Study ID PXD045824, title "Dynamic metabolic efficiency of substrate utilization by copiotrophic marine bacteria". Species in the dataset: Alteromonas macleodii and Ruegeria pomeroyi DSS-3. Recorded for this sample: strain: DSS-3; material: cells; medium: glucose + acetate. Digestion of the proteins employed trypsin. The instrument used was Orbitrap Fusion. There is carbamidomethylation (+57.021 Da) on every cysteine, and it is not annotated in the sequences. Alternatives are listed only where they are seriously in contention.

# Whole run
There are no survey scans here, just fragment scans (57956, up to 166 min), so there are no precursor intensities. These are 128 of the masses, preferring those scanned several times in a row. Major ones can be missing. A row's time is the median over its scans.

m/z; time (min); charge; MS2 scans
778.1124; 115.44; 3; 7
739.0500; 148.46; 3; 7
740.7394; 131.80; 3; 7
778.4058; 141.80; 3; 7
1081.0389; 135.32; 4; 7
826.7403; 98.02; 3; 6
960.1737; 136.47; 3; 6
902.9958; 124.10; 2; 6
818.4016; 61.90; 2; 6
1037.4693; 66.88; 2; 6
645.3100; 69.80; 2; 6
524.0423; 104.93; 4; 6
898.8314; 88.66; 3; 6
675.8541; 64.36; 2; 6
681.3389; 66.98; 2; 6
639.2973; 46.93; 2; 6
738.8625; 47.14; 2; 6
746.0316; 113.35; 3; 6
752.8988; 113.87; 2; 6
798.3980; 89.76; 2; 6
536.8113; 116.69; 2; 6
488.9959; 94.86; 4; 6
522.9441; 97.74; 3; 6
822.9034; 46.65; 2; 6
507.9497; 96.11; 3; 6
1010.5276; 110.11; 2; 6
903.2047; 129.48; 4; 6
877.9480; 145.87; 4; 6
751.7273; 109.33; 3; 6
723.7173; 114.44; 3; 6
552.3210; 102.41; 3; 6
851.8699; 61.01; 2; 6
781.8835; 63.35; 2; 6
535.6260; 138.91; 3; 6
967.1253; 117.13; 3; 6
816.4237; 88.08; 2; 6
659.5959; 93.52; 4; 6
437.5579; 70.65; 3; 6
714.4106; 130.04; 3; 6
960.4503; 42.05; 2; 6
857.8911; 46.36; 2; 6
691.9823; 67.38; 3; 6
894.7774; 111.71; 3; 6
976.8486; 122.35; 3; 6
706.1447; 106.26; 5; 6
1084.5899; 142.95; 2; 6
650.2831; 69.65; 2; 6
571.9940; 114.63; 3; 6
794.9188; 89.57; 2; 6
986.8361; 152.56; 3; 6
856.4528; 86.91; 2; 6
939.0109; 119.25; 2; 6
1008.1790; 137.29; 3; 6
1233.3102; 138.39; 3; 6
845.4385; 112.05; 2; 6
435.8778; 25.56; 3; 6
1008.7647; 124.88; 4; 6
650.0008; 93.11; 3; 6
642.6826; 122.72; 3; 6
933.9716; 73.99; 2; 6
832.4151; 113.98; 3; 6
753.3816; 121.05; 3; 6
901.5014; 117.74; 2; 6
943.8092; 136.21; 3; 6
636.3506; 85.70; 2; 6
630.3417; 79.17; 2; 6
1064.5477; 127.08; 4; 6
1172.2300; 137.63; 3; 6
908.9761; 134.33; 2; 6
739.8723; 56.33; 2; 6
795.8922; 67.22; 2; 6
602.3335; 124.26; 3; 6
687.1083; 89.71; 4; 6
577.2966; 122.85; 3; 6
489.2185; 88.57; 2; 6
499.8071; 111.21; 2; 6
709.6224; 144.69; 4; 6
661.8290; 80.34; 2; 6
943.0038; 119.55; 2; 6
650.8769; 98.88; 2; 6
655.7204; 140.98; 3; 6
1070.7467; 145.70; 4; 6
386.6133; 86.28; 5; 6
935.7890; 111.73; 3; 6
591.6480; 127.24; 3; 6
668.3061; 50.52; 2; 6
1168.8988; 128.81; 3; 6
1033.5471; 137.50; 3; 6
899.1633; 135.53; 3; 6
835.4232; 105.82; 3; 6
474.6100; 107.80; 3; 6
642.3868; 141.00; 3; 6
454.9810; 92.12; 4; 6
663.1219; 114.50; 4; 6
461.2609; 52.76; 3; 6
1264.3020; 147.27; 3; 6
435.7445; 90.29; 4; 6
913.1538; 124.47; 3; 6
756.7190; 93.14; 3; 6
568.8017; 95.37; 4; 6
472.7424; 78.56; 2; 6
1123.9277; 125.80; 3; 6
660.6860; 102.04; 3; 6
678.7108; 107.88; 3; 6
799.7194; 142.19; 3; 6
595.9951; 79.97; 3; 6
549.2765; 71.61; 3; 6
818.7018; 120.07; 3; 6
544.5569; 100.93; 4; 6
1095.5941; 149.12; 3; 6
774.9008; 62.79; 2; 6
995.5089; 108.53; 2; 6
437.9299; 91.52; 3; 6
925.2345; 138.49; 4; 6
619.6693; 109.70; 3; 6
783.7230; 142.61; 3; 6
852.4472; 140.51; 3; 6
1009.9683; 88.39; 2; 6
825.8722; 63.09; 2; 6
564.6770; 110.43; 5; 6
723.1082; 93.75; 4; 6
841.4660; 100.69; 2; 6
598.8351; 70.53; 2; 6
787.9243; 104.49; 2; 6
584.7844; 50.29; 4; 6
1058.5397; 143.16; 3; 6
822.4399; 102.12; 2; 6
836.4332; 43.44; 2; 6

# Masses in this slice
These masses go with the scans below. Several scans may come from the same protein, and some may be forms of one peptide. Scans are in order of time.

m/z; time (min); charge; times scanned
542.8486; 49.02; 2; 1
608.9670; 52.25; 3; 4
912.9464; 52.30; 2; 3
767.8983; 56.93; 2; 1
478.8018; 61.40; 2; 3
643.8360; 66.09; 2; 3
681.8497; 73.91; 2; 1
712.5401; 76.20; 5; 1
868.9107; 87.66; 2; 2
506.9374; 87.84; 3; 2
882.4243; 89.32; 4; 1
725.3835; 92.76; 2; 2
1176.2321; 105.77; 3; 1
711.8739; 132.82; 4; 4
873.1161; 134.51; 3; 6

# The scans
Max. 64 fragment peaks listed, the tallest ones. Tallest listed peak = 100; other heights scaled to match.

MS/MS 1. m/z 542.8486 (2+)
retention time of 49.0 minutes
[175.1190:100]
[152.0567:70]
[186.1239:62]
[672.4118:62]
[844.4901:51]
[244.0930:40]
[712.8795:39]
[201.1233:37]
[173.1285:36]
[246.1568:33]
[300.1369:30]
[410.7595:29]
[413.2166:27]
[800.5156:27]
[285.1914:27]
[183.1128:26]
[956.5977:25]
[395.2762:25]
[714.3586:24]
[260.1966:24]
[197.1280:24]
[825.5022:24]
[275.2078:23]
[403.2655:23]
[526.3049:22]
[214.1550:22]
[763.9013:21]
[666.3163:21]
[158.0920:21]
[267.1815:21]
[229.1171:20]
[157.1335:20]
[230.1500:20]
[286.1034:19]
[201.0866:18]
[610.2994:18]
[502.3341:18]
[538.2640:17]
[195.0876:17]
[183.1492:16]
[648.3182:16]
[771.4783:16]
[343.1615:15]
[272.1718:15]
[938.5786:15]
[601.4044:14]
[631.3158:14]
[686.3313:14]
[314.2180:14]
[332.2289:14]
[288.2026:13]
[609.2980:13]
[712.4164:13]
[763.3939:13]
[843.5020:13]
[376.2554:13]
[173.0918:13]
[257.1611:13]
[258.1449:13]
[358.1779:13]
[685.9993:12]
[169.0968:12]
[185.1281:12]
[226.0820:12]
Rank 1: KGKVPMALLK (prob. 99%)
Fragment annotation: b(2)-NH3 at 169.0968; b(2) at 186.1239; y(2) at 260.1966; b(3) at 314.2180; b(4)-H2O at 395.2762; y(6) at 672.4118; b(7) at 712.4164; y(7) at 771.4783; b(8) at 825.5022; b(9) at 938.5786; y(9) at 956.5977

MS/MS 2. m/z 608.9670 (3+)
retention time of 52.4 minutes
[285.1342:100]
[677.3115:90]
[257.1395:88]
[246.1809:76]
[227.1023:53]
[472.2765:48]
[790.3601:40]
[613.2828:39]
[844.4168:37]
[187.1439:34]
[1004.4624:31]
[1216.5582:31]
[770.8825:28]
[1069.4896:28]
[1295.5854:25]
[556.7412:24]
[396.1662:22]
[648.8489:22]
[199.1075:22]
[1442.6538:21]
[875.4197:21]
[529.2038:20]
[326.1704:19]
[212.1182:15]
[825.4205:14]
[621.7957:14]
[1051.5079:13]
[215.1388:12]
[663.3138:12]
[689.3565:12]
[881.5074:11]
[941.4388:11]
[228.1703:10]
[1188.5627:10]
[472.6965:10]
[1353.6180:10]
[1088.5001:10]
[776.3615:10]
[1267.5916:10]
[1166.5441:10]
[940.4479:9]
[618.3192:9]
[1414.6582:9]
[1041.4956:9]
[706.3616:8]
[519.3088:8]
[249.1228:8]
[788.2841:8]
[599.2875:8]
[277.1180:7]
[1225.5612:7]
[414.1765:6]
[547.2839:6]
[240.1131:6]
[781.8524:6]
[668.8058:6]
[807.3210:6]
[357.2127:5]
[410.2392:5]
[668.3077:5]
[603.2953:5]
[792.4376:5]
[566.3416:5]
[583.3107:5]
Rank 1: HFEDSGDRPALQPEVK (prob. 99%)
Fragment annotation: int(PE-CO) at 199.1075; int(PE) at 227.1023; y(2)-H2O at 228.1703; y(2) at 246.1809; int(FE-CO) at 249.1228; a(2) at 257.1395; int(FE) at 277.1180; b(2) at 285.1342; int(PEV) at 326.1704; y(6) 2+ at 357.2127; b(3)-H2O at 396.1662; int(PALQ) at 410.2392; b(3) at 414.1765; y(4) at 472.2765; b(8) 2+ at 472.6965; y(9) 2+ at 519.3088; b(4) at 529.2038; b(10) 2+ at 556.7412; y(5)-NH3 at 583.3107; parent-NH3 3+ at 603.2953; b(11) 2+ at 613.2828; y(12) 2+ at 648.8489; b(12)-H2O 2+ at 668.3077; b(12)-H2O 2+ iso1 at 668.8058; b(12) 2+ at 677.3115; y(13) 2+ at 706.3616; y(14) 2+ at 770.8825; b(14)-NH3 2+ at 781.8524; b(7) at 788.2841; b(14) 2+ at 790.3601; y(15) 2+ at 844.4168; y(8) at 881.5074; b(11) at 1225.5612; b(12) at 1353.6180

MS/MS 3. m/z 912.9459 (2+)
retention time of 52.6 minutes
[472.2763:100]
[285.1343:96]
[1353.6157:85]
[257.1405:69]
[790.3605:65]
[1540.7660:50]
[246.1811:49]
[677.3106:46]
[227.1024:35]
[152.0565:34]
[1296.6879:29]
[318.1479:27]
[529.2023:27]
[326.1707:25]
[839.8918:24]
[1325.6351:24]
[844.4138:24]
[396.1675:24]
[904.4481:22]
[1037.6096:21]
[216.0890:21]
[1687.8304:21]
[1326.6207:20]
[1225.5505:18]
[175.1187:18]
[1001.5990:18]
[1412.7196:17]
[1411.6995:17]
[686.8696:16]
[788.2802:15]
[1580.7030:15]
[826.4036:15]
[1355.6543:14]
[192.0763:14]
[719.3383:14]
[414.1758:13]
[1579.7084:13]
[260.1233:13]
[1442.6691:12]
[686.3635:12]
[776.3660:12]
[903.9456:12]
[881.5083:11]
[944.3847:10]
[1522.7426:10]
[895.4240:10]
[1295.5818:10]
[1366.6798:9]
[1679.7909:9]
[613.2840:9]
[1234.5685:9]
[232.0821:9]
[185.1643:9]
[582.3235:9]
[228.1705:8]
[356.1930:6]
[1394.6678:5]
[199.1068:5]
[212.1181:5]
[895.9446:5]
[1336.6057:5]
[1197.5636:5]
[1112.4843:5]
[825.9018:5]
Same neutral mass as scan 2, at another charge and at about the same time. Shared peaks include that scan's b(11) 2+, b(12), b(12) 2+, b(14) 2+, y(2), y(4), y(8) and y(15) 2+.
Rank 1: HFEDSGDRPALQPEVK (prob. 99%)
Fragment annotation: int(PE-CO) at 199.1068; int(PE) at 227.1024; y(2)-H2O at 228.1705; y(2) at 246.1811; a(2) at 257.1405; b(2) at 285.1343; int(PEV) at 326.1707; b(3)-H2O at 396.1675; b(3) at 414.1758; y(4) at 472.2763; b(4) at 529.2023; y(5)-H2O at 582.3235; b(11) 2+ at 613.2840; b(12) 2+ at 677.3106; b(7) at 788.2802; b(14) 2+ at 790.3605; b(15) 2+ at 839.8918; y(15) 2+ at 844.4138; y(8) at 881.5083; parent-H2O 2+ at 903.9456; parent-H2O 2+ iso1 at 904.4481; b(8) at 944.3847; y(9) at 1037.6096; b(10) at 1112.4843; a(11) at 1197.5636; b(11) at 1225.5505; y(12) at 1296.6879; b(12) at 1353.6157; y(13) at 1411.6995; y(14)-H2O at 1522.7426; y(14) at 1540.7660; b(14) at 1579.7084; b(14) iso1 at 1580.7030; y(15) at 1687.8304

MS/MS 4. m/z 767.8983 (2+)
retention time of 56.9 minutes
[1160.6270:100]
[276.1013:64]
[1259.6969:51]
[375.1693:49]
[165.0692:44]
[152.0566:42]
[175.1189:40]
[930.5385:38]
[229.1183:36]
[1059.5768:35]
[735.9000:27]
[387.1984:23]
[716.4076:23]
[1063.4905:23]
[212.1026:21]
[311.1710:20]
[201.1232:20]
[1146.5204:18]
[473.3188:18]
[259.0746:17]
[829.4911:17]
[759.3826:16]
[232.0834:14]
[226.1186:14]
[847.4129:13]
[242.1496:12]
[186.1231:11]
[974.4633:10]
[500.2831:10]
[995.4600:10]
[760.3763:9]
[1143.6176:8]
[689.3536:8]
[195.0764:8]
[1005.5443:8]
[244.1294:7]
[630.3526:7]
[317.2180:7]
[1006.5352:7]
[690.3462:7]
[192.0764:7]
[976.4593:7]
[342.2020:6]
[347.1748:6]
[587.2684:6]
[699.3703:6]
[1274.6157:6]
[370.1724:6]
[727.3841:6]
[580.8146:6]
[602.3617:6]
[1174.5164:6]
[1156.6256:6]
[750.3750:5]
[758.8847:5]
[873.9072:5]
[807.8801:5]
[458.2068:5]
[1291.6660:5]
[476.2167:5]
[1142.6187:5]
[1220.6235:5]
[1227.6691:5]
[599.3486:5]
Rank 1: M(+15.99)QVTETLNEGLKR (prob. 99%)
Fragment annotation: y(1) at 175.1189; int(VT) at 201.1232; b(2)-CH4SO at 212.1026; b(2)-NH3 at 259.0746; b(2) at 276.1013; b(3)-CH4SO at 311.1710; a(3) at 347.1748; b(3) at 375.1693; b(4)-H2O at 458.2068; y(4) at 473.3188; b(4) at 476.2167; y(10) 2+ at 580.8146; y(5) at 602.3617; y(11) 2+ at 630.3526; y(6) at 716.4076; parent-CH4SO 2+ at 735.9000; parent-NH3 2+ at 759.3826; y(7) at 829.4911; y(8) at 930.5385; y(9) at 1059.5768; y(10)-H2O at 1142.6187; y(10) at 1160.6270; y(11) at 1259.6969
Likely also present: VELQSESAGDEAGIK, 2+, precursor 766.87. Ions: b(2) at 229.1183; y(3) at 317.2180; b(3) at 342.2020; y(9) at 847.4129; y(10) at 976.4593; y(11) at 1063.4905

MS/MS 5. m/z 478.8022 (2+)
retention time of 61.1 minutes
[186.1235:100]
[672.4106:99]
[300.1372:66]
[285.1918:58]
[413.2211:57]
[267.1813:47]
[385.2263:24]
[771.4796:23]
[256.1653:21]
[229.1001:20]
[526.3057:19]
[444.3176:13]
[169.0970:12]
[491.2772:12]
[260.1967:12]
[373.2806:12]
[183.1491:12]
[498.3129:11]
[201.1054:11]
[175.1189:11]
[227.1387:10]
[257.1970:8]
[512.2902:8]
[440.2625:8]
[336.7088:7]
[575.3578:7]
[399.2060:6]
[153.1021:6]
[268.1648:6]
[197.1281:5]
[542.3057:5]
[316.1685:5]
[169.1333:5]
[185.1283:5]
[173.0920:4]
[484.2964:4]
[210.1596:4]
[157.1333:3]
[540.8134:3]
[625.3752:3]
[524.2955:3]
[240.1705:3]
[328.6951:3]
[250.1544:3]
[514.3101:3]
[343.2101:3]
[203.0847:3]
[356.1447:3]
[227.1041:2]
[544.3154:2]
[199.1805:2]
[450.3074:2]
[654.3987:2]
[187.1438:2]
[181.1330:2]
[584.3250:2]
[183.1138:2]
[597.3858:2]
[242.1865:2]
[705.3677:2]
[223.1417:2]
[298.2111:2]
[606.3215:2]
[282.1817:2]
Compared with scan 1, this peptide measures about 128.09 Da lighter. Shared peaks include that scan's y(2), y(6) and y(7). Shifted by that mass: that scan's b(3) to 186.1235 (b(2) here), b(7) to 584.3250 (b(6) here).
Rank 1: GKVPMALLK (prob. 99%)
Fragment annotation: int(AL-CO) at 157.1333; b(2)-NH3 at 169.0970; int(VP-CO) at 169.1333; b(4)-NH3 2+ at 183.1138; int(AL) at 185.1283; b(2) at 186.1235; int(VP) at 197.1281; int(PM-CO) at 201.1054; int(MA) at 203.0847; int(PM) at 229.1001; y(2)-H2O at 242.1865; a(3) at 257.1970; y(2) at 260.1967; b(3)-H2O at 267.1813; b(3)-NH3 at 268.1648; b(3) at 285.1918; int(ALL) at 298.2111; int(PMA) at 300.1372; int(MAL) at 316.1685; y(6) 2+ at 336.7088; y(3) at 373.2806; int(VPMA) at 399.2060; int(PMAL) at 413.2211; y(4) at 444.3176; int(PMALL) at 526.3057; y(5) at 575.3578; b(6) at 584.3250; y(6) at 672.4106; y(7) at 771.4796

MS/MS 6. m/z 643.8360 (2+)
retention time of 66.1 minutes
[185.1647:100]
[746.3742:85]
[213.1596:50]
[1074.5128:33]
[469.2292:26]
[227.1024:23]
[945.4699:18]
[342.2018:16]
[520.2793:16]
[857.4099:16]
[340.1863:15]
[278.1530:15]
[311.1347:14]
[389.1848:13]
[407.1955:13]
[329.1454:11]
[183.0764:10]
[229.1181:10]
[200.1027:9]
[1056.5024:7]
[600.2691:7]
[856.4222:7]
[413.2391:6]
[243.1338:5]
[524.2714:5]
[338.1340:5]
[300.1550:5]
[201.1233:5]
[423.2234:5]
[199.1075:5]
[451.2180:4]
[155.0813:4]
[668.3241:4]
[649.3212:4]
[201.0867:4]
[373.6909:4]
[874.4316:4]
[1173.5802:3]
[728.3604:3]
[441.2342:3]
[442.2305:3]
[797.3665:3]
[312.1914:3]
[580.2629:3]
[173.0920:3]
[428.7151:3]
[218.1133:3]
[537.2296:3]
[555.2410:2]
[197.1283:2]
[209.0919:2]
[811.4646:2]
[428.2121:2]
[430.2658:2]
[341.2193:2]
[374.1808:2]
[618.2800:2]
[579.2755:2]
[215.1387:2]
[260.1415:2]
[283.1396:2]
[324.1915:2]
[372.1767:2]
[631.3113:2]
Rank 1: LVEAQPEIEMK (prob. 99%)
Fragment annotation: int(EA-CO) at 173.0920; int(EA-H2O) at 183.0764; a(2) at 185.1647; int(PE-CO) at 199.1075; int(AQ) at 200.1027; int(EA) at 201.0867; int(VE-CO) at 201.1233; int(PE-H2O) at 209.0919; b(2) at 213.1596; int(EI-CO) at 215.1387; int(PE) at 227.1024; int(VE) at 229.1181; int(EI) at 243.1338; y(2)-H2O at 260.1415; y(2) at 278.1530; int(VEA) at 300.1550; int(EAQ-H2O) at 311.1347; b(3)-H2O at 324.1915; int(EAQ) at 329.1454; int(PEI) at 340.1863; b(3) at 342.2018; int(EIE) at 372.1767; y(6) 2+ at 373.6909; y(3)-H2O at 389.1848; y(3) at 407.1955; b(4) at 413.2391; int(VEAQ) at 428.2121; y(7)-H2O 2+ at 428.7151; int(PEIE) at 469.2292; y(4) at 520.2793; b(5)-NH3 at 524.2714; int(PEIEM) at 600.2691; y(5)-H2O at 631.3113; y(5) at 649.3212; y(6)-H2O at 728.3604; y(6) at 746.3742; y(7)-H2O at 856.4222; y(7)-NH3 at 857.4099; y(7) at 874.4316; y(8) at 945.4699; y(9)-H2O at 1056.5024; y(9) at 1074.5128; y(10) at 1173.5802

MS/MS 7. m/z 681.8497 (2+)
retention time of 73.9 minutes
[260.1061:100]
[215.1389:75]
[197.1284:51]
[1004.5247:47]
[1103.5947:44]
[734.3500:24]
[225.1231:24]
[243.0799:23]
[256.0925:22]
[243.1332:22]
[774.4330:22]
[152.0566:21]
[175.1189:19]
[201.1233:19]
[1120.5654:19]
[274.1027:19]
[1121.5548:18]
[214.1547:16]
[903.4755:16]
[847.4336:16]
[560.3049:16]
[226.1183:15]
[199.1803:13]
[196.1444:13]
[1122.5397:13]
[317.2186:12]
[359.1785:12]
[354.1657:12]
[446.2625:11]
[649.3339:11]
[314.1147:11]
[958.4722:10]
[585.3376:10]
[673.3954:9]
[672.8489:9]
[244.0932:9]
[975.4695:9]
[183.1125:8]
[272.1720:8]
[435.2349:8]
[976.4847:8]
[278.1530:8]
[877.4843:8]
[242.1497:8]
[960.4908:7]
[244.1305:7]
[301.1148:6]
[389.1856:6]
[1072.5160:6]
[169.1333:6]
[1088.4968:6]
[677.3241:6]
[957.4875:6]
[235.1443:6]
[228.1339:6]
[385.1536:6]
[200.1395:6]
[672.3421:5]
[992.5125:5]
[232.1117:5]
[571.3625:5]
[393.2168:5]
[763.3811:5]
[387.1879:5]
Rank 1: MQVTETLNEGLK (prob. 99%)
Fragment annotation: a(2) at 232.1117; b(2)-NH3 at 243.0799; b(2) at 260.1061; int(NEG) at 301.1148; y(3) at 317.2186; b(3) at 359.1785; y(4) at 446.2625; y(5) at 560.3049; parent-H2O 2+ at 672.8489; y(6) at 673.3954; y(7) at 774.4330; y(8) at 903.4755; y(9) at 1004.5247; y(10) at 1103.5947

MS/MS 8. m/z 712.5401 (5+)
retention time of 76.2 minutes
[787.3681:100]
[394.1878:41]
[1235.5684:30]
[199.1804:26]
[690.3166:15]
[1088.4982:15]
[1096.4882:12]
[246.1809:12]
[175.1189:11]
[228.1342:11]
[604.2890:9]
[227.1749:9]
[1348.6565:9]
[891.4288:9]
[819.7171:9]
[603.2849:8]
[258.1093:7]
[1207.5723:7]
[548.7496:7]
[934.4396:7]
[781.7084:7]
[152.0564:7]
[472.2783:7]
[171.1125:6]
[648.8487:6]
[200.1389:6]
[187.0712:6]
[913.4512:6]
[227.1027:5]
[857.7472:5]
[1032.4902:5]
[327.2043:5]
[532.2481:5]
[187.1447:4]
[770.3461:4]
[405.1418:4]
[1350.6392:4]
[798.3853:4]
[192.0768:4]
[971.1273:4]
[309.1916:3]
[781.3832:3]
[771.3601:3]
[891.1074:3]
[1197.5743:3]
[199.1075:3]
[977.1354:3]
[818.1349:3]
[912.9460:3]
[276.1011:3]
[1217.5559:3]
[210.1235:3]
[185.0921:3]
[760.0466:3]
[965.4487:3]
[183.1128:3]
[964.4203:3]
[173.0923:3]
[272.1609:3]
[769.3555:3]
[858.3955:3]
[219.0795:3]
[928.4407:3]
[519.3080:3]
Against scan 2, this peptide measures about 1733.78 Da heavier. Shared peaks include scan 2's y(2), y(4), y(9) 2+ and y(12) 2+.
Rank 1: LLGEAM(+15.99)QETIDGAM(+15.99)NKHFEDSGDRPALQPEVK (prob. 90%)
Fragment annotation: a(2) at 199.1804; b(2) at 227.1749; y(2) at 246.1809; y(4) at 472.2783; y(9) 2+ at 519.3080; y(12) 2+ at 648.8487; y(21) 3+ at 781.3832; y(22) 3+ at 819.7171; y(16) 2+ at 912.9460; y(16) 2+ iso1 at 913.4512
Likely also present: VATLYDHSSGGFIPSANQDR, 3+, precursor 712.34. Ions: b(2) at 171.1125; y(1) at 175.1189; b(3) at 272.1609; y(4) at 532.2481; y(5) at 603.2849; y(6) at 690.3166; y(7) at 787.3681; b(11) at 1088.4982; b(12) at 1235.5684; b(13) at 1348.6565

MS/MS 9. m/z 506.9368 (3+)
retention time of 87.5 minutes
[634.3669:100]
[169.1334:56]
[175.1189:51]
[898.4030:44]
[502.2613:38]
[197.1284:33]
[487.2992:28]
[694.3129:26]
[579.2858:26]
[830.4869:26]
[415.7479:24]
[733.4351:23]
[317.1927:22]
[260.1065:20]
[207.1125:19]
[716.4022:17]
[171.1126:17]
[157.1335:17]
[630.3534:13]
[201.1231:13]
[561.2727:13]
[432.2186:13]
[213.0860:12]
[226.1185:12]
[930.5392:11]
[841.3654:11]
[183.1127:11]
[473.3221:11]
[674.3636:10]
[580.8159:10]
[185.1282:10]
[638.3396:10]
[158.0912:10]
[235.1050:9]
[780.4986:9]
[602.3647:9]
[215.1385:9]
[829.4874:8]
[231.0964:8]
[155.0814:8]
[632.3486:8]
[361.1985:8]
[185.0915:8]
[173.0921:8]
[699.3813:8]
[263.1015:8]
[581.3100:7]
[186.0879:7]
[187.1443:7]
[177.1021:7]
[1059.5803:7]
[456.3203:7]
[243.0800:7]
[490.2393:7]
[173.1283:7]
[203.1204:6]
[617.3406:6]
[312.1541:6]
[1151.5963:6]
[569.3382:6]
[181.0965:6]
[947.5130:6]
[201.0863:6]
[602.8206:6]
Compared with scan 4, this peptide measures about 15.99 Da lighter. The peaks in common include that scan's y(4), y(5), y(6), y(7), y(8), y(9), y(10) 2+ and y(11) 2+. Moved by the same mass: that scan's b(2) to 260.1065.
Rank 1: MQVTETLNEGLKR (prob. 99%)
Fragment annotation: y(1)-NH3 at 158.0912; y(1) at 175.1189; b(2)-NH3 at 243.0800; b(2) at 260.1065; y(4) at 473.3221; y(10) 2+ at 580.8159; y(5) at 602.3647; y(11) 2+ at 630.3534; y(6)-NH3 at 699.3813; y(6) at 716.4022; y(7) at 829.4874; y(8) at 930.5392; y(9) at 1059.5803
Likely also present: IGFDFDAAR, 2+, precursor 506.25. Ions: b(2) at 171.1126; y(3) at 317.1927; y(4) at 432.2186; y(5) at 579.2858; y(6) at 694.3129; y(8) at 898.4030

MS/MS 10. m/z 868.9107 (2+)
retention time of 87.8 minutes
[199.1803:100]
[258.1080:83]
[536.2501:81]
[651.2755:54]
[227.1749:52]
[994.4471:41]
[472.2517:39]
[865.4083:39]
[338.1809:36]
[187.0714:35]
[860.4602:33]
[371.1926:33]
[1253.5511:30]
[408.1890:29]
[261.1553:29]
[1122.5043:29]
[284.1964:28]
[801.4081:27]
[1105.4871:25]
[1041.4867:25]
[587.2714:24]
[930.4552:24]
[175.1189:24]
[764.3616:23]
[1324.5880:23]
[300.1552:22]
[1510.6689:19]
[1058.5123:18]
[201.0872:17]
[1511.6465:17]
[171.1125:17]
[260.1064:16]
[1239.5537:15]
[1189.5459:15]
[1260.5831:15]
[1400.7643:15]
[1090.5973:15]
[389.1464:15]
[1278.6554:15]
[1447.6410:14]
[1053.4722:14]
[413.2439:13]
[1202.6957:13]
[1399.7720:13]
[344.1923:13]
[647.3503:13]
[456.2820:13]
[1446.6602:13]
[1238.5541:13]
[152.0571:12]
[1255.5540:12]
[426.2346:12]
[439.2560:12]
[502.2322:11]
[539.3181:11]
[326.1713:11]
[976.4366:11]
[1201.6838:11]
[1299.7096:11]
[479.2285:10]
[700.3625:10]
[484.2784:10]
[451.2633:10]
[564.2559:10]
Rank 1: LLGEAMQETIDGAM(+15.99)NK (prob. 99%)
Fragment annotation: int(LG) at 171.1125; int(GE) at 187.0714; a(2) at 199.1803; int(EA) at 201.0872; b(2) at 227.1749; int(QE) at 258.1080; int(MQ) at 260.1064; y(2) at 261.1553; b(3) at 284.1964; int(LGE) at 300.1552; y(3)-CH4SO at 344.1923; int(LGEA) at 371.1926; int(MQE) at 389.1464; y(3) at 408.1890; b(4) at 413.2439; a(5) at 456.2820; y(5)-CH4SO at 472.2517; y(4) at 479.2285; b(5) at 484.2784; y(5) at 536.2501; y(6) at 651.2755; y(7)-CH4SO at 700.3625; y(7) at 764.3616; y(8)-CH4SO at 801.4081; y(8) at 865.4083; y(9)-CH4SO at 930.4552; y(9)-H2O at 976.4366; y(9) at 994.4471; y(10)-CH4SO at 1058.5123; y(10)-NH3 at 1105.4871; y(10) at 1122.5043; y(11)-CH4SO at 1189.5459; y(11) at 1253.5511; y(12)-CH4SO at 1260.5831; y(12) at 1324.5880; y(14)-CH4SO at 1446.6602; y(14) at 1510.6689

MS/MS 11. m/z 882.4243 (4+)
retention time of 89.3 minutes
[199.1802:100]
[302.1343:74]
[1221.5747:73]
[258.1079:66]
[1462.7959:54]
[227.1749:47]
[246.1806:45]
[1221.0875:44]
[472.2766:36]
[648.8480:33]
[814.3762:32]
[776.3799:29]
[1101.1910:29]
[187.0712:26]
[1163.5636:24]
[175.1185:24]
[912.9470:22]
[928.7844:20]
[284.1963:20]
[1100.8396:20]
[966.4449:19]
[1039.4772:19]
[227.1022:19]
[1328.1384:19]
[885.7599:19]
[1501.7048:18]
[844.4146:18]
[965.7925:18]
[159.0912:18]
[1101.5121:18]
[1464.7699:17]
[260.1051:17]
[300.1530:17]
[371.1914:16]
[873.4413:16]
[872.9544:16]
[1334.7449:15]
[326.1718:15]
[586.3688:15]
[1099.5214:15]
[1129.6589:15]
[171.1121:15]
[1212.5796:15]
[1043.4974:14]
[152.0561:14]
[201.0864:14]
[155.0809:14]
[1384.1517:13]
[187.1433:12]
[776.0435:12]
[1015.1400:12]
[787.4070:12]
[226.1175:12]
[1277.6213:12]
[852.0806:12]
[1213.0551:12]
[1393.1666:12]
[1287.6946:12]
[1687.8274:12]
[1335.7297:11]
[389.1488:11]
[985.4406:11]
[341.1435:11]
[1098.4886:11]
Compared with scan 8, the neutral mass is about 32.00 Da lighter. The peaks in common include scan 8's b(2), y(2), y(4), y(12) 2+ and y(16) 2+.
Rank 1: LLGEAMQETIDGAMNKHFEDSGDRPALQPEVK (prob. 90%)
Fragment annotation: int(LG) at 171.1121; int(GE) at 187.0712; a(2) at 199.1802; int(EA) at 201.0864; int(QP) at 226.1175; int(PE) at 227.1022; b(2) at 227.1749; y(2) at 246.1806; int(QE) at 258.1079; int(MQ) at 260.1051; b(3) at 284.1963; int(LGE) at 300.1530; int(PEV) at 326.1718; int(LGEA) at 371.1914; int(MQE) at 389.1488; y(4) at 472.2766; y(12) 2+ at 648.8480; y(21) 3+ at 776.0435; y(21) 3+ iso1 at 776.3799; y(22) 3+ at 814.3762; y(15) 2+ at 844.4146; y(23) 3+ at 852.0806; y(24) 3+ at 885.7599; y(16) 2+ at 912.9470; y(25) 3+ at 928.7844; y(27) 3+ at 1015.1400; y(19) 2+ at 1099.5214; y(30) 3+ at 1100.8396; y(21) 2+ at 1163.5636; y(22) 2+ at 1221.0875; y(23) 2+ at 1277.6213; y(24) 2+ at 1328.1384; y(25)-NH3 2+ at 1384.1517; y(15) at 1687.8274

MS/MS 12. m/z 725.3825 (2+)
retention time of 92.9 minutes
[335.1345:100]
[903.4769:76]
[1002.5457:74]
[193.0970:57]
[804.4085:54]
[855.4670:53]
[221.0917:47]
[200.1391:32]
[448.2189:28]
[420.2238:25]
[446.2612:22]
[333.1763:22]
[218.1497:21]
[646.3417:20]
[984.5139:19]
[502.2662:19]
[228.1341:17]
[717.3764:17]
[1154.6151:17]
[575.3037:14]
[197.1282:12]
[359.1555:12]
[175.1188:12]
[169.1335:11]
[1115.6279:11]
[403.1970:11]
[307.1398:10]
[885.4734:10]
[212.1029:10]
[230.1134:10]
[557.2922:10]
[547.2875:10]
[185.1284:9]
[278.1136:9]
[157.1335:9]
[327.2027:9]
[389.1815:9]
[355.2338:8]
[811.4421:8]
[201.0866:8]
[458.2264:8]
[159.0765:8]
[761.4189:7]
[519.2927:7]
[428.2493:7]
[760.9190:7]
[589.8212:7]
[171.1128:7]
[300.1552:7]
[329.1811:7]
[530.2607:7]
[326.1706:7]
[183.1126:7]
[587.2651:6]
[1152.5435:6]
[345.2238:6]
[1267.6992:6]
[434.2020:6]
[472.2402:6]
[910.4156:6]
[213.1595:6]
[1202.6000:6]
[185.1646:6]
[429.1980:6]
Rank 1: GYNIVVSAAELDAK (prob. 99%)
Fragment annotation: int(SA) at 159.0765; int(IV-CO) at 185.1646; a(2) at 193.0970; y(2)-H2O at 200.1391; int(AE) at 201.0866; int(SAA-H2O) at 212.1029; int(IV) at 213.1595; y(2) at 218.1497; b(2) at 221.0917; int(NI) at 228.1341; int(SAA) at 230.1134; int(YN) at 278.1136; int(LDA) at 300.1552; a(3) at 307.1398; int(NIV) at 327.2027; int(VSAA) at 329.1811; y(3) at 333.1763; b(3) at 335.1345; int(SAAE) at 359.1555; a(4) at 420.2238; y(4)-H2O at 428.2493; int(AELD) at 429.1980; y(4) at 446.2612; b(4) at 448.2189; a(5) at 519.2927; b(5)-NH3 at 530.2607; b(5) at 547.2875; y(5)-H2O at 557.2922; y(5) at 575.3037; y(6) at 646.3417; y(7) at 717.3764; y(8) at 804.4085; y(9)-H2O at 885.4734; y(9) at 903.4769; y(10) at 1002.5457; y(11) at 1115.6279

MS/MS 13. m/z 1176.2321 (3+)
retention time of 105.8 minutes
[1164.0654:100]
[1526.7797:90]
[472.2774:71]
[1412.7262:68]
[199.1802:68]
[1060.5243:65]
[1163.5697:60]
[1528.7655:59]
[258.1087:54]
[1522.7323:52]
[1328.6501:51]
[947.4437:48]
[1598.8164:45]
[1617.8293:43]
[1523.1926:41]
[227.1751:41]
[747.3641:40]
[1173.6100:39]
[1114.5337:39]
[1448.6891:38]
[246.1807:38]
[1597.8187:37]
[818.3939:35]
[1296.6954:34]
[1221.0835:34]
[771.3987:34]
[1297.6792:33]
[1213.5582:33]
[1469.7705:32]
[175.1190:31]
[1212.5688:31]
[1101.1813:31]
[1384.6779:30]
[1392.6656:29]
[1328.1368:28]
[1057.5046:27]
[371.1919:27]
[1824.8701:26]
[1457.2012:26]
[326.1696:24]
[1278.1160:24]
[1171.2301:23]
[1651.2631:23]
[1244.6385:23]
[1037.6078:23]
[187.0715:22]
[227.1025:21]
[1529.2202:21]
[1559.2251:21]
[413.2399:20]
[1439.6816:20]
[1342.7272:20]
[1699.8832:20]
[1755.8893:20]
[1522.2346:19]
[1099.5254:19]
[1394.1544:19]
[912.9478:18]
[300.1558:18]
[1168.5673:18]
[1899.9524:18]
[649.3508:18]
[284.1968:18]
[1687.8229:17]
Same neutral mass as scan 11, at another charge, but 16 min later. Shared peaks include that scan's y(2), y(4), y(15), y(16) 2+, y(19) 2+, y(21) 2+, y(22) 2+ and y(24) 2+.
Rank 1: LLGEAMQETIDGAMNKHFEDSGDRPALQPEVK (prob. 90%)
Fragment annotation: a(2) at 199.1802; b(2) at 227.1751; y(2) at 246.1807; int(GEA) at 258.1087; b(3) at 284.1968; int(LGE) at 300.1558; int(PEV) at 326.1696; int(LGEA) at 371.1919; b(4) at 413.2399; y(4) at 472.2774; y(16) 2+ at 912.9478; y(9) at 1037.6078; y(19) 2+ at 1099.5254; y(21) 2+ at 1163.5697; y(21) 2+ iso1 at 1164.0654; y(22)-NH3 2+ at 1212.5688; y(22) 2+ at 1221.0835; y(12) at 1296.6954; y(24) 2+ at 1328.1368; y(24) 2+ iso1 at 1328.6501; y(25) 2+ at 1392.6656; y(27) 2+ at 1522.2346; y(14)-H2O at 1522.7323; y(15) at 1687.8229; y(16) at 1824.8701

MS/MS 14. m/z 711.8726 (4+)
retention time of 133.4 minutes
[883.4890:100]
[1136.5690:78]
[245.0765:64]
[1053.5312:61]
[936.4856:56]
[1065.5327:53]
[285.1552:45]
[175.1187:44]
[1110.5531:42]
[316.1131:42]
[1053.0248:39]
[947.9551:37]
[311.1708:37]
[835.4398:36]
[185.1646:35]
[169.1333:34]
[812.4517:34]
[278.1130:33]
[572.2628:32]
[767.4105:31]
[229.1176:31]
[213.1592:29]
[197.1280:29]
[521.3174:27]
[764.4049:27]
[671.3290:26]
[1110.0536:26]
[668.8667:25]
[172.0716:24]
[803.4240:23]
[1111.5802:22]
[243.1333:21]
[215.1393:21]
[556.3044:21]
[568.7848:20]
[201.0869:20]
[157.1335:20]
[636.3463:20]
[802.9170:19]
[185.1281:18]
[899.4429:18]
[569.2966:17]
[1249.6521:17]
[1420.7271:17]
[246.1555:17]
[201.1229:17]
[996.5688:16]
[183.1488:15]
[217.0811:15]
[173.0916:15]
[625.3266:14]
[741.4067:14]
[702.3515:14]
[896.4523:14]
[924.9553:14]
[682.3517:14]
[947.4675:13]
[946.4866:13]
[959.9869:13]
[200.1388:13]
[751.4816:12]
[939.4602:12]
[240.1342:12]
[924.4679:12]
Rank 1: LVVKADDAAIDEALGNLAETAQDFKAR (prob. 99%)
Fragment annotation: int(AI-CO) at 157.1335; int(GN) at 172.0716; int(TA) at 173.0916; y(1) at 175.1187; int(AI) at 185.1281; a(2) at 185.1646; int(KA) at 200.1388; int(EA) at 201.0869; int(ID-CO) at 201.1229; b(2) at 213.1592; int(DE-CO) at 217.0811; int(ID) at 229.1176; int(DE) at 245.0765; y(2) at 246.1555; int(LGN) at 285.1552; int(DEA) at 316.1131; y(4) at 521.3174; b(11) 2+ at 556.3044; y(10) 2+ at 568.7848; y(11) 2+ at 625.3266; y(5) at 636.3463; y(12) 2+ at 682.3517; y(13)-NH3 2+ at 702.3515; b(7) at 741.4067; y(6) at 764.4049; y(14) 2+ at 767.4105; y(15) 2+ at 802.9170; y(15) 2+ iso1 at 803.4240; b(8) at 812.4517; y(7) at 835.4398; b(9) at 883.4890; y(17) 2+ at 924.9553; y(8) at 936.4856; b(19)-NH3 2+ at 946.4866; b(10) at 996.5688; y(9) at 1065.5327; y(21) 2+ at 1110.0536; y(21) 2+ iso1 at 1110.5531; y(10) at 1136.5690; y(11) at 1249.6521; y(13) at 1420.7271

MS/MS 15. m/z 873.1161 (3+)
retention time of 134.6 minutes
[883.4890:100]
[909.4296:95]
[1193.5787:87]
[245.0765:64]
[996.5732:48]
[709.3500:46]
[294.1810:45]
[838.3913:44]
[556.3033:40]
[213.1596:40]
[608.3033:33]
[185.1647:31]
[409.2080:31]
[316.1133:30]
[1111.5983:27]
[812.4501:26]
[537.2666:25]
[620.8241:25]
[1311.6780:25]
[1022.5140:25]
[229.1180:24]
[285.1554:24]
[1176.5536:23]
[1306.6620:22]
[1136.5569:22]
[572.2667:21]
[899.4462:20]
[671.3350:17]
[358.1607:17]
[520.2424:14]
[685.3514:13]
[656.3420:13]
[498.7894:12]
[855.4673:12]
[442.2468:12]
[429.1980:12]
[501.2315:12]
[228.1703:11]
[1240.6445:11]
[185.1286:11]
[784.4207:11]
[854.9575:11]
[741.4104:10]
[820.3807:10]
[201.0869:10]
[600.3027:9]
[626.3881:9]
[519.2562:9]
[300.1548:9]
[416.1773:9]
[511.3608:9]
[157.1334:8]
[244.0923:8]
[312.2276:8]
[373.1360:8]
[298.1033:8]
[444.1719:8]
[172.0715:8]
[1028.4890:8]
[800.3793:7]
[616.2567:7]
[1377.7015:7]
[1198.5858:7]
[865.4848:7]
Compared with scan 14, the neutral mass is about 227.13 Da lighter. Shared peaks include scan 14's b(2), b(7), b(8), b(9), b(10) and b(11) 2+. Moved by the same mass: that scan's y(4) to 294.1810 (y(2) here), y(5) to 409.2080 (y(3) here), y(6) to 537.2666 (y(4) here), y(7) to 608.3033 (y(5) here), y(8) to 709.3500 (y(6) here).
Rank 1: LVVKADDAAIDEALGNLAETAQDFK (prob. 99%)
Fragment annotation: int(AI-CO) at 157.1334; int(GN) at 172.0715; int(AI) at 185.1286; a(2) at 185.1647; int(EA) at 201.0869; b(2) at 213.1596; int(VK) at 228.1703; int(ID) at 229.1180; int(QD) at 244.0923; int(DE) at 245.0765; int(LGN) at 285.1554; y(2) at 294.1810; int(DEA-H2O) at 298.1033; int(AID) at 300.1548; b(3) at 312.2276; int(DEA) at 316.1133; int(IDE) at 358.1607; int(ADDA) at 373.1360; y(3) at 409.2080; int(TAQD) at 416.1773; int(AIDE) at 429.1980; b(9) 2+ at 442.2468; b(10) 2+ at 498.7894; b(5) at 511.3608; y(4)-H2O at 519.2562; y(4)-NH3 at 520.2424; y(4) at 537.2666; b(11) 2+ at 556.3033; y(5) at 608.3033; b(12) 2+ at 620.8241; b(6) at 626.3881; b(13) 2+ at 656.3420; y(6) at 709.3500; b(7) at 741.4104; b(8) at 812.4501; y(7)-H2O at 820.3807; y(7) at 838.3913; b(17) 2+ at 854.9575; b(9)-H2O at 865.4848; b(9) at 883.4890; y(8) at 909.4296; b(10) at 996.5732; y(9) at 1022.5140; b(11) at 1111.5983; y(10) at 1136.5569; y(11)-NH3 at 1176.5536; y(11) at 1193.5787; b(12) at 1240.6445; y(12) at 1306.6620; b(13) at 1311.6780; y(13) at 1377.7015

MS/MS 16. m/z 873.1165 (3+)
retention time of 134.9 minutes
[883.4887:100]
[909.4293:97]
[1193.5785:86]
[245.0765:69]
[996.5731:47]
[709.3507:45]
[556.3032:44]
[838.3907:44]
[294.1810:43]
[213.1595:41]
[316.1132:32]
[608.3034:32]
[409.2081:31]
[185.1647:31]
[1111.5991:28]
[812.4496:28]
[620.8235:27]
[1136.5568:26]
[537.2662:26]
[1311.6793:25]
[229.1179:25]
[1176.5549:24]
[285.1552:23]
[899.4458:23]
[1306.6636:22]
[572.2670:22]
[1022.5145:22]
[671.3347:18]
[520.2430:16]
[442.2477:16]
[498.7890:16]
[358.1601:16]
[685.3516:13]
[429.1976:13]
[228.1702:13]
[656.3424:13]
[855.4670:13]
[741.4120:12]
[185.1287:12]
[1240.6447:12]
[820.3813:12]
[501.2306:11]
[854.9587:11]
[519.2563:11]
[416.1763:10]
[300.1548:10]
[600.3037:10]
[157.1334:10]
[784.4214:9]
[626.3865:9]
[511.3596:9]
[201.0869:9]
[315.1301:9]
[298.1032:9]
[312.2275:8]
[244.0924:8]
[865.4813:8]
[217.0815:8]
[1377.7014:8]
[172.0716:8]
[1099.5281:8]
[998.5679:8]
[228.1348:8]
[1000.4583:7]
The same precursor as scan 15 and at about the same time. Shared peaks include that scan's y(6), y(7), y(8), y(9), y(10), y(11), y(12) and y(13).
Rank 1: LVVKADDAAIDEALGNLAETAQDFK (prob. 99%)
Fragment annotation: int(AI-CO) at 157.1334; int(GN) at 172.0716; int(AI) at 185.1287; a(2) at 185.1647; int(EA) at 201.0869; b(2) at 213.1595; int(DE-CO) at 217.0815; int(NL) at 228.1348; int(VK) at 228.1702; int(ID) at 229.1179; int(QD) at 244.0924; int(DE) at 245.0765; int(LGN) at 285.1552; y(2) at 294.1810; int(DEA-H2O) at 298.1032; int(AID) at 300.1548; b(3) at 312.2275; int(AQD) at 315.1301; int(DEA) at 316.1132; int(IDE) at 358.1601; y(3) at 409.2081; int(TAQD) at 416.1763; int(AIDE) at 429.1976; b(9) 2+ at 442.2477; b(10) 2+ at 498.7890; b(5) at 511.3596; y(4)-H2O at 519.2563; y(4)-NH3 at 520.2430; y(4) at 537.2662; b(11) 2+ at 556.3032; y(5) at 608.3034; b(12) 2+ at 620.8235; b(6) at 626.3865; b(13) 2+ at 656.3424; y(6) at 709.3507; b(7) at 741.4120; b(8) at 812.4496; y(7)-H2O at 820.3813; y(7) at 838.3907; b(17) 2+ at 854.9587; b(17) 2+ iso1 at 855.4670; b(9)-H2O at 865.4813; b(9) at 883.4887; y(8) at 909.4293; b(10) at 996.5731; y(9) at 1022.5145; b(11) at 1111.5991; y(10) at 1136.5568; y(11)-NH3 at 1176.5549; y(11) at 1193.5785; b(12) at 1240.6447; y(12) at 1306.6636; b(13) at 1311.6793; y(13) at 1377.7014

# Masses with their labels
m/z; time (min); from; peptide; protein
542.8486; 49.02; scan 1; KGKVPMALLK; tig
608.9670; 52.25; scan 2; HFEDSGDRPALQPEVK; tig
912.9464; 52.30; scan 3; HFEDSGDRPALQPEVK; tig
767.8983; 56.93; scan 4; M(+15.99)QVTETLNEGLKR; tig
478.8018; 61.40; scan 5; GKVPMALLK; tig
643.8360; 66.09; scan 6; LVEAQPEIEMK; tig
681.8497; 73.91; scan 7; MQVTETLNEGLK; tig
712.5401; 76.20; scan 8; LLGEAM(+15.99)QETIDGAM(+15.99)NKHFEDSGDRPALQPEVK; tig
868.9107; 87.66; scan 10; LLGEAMQETIDGAM(+15.99)NK; tig
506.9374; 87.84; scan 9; MQVTETLNEGLKR; tig
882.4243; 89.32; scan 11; LLGEAMQETIDGAMNKHFEDSGDRPALQPEVK; tig
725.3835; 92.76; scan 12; GYNIVVSAAELDAK; tig
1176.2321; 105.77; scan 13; LLGEAMQETIDGAMNKHFEDSGDRPALQPEVK; tig
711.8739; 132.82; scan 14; LVVKADDAAIDEALGNLAETAQDFKAR; tig
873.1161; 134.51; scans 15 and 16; LVVKADDAAIDEALGNLAETAQDFK; tig

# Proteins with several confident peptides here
- Scans 1, 2, 3, 4, 5, 6, 7, 8, 9, 10, 11, 12, 13, 14, 15 and 16: 11 peptides of Trigger factor (tig, Q5LR43). These scans cover residues 1-27, 32-42, 46-55, 62-93 and 130-156 of its 443 residues.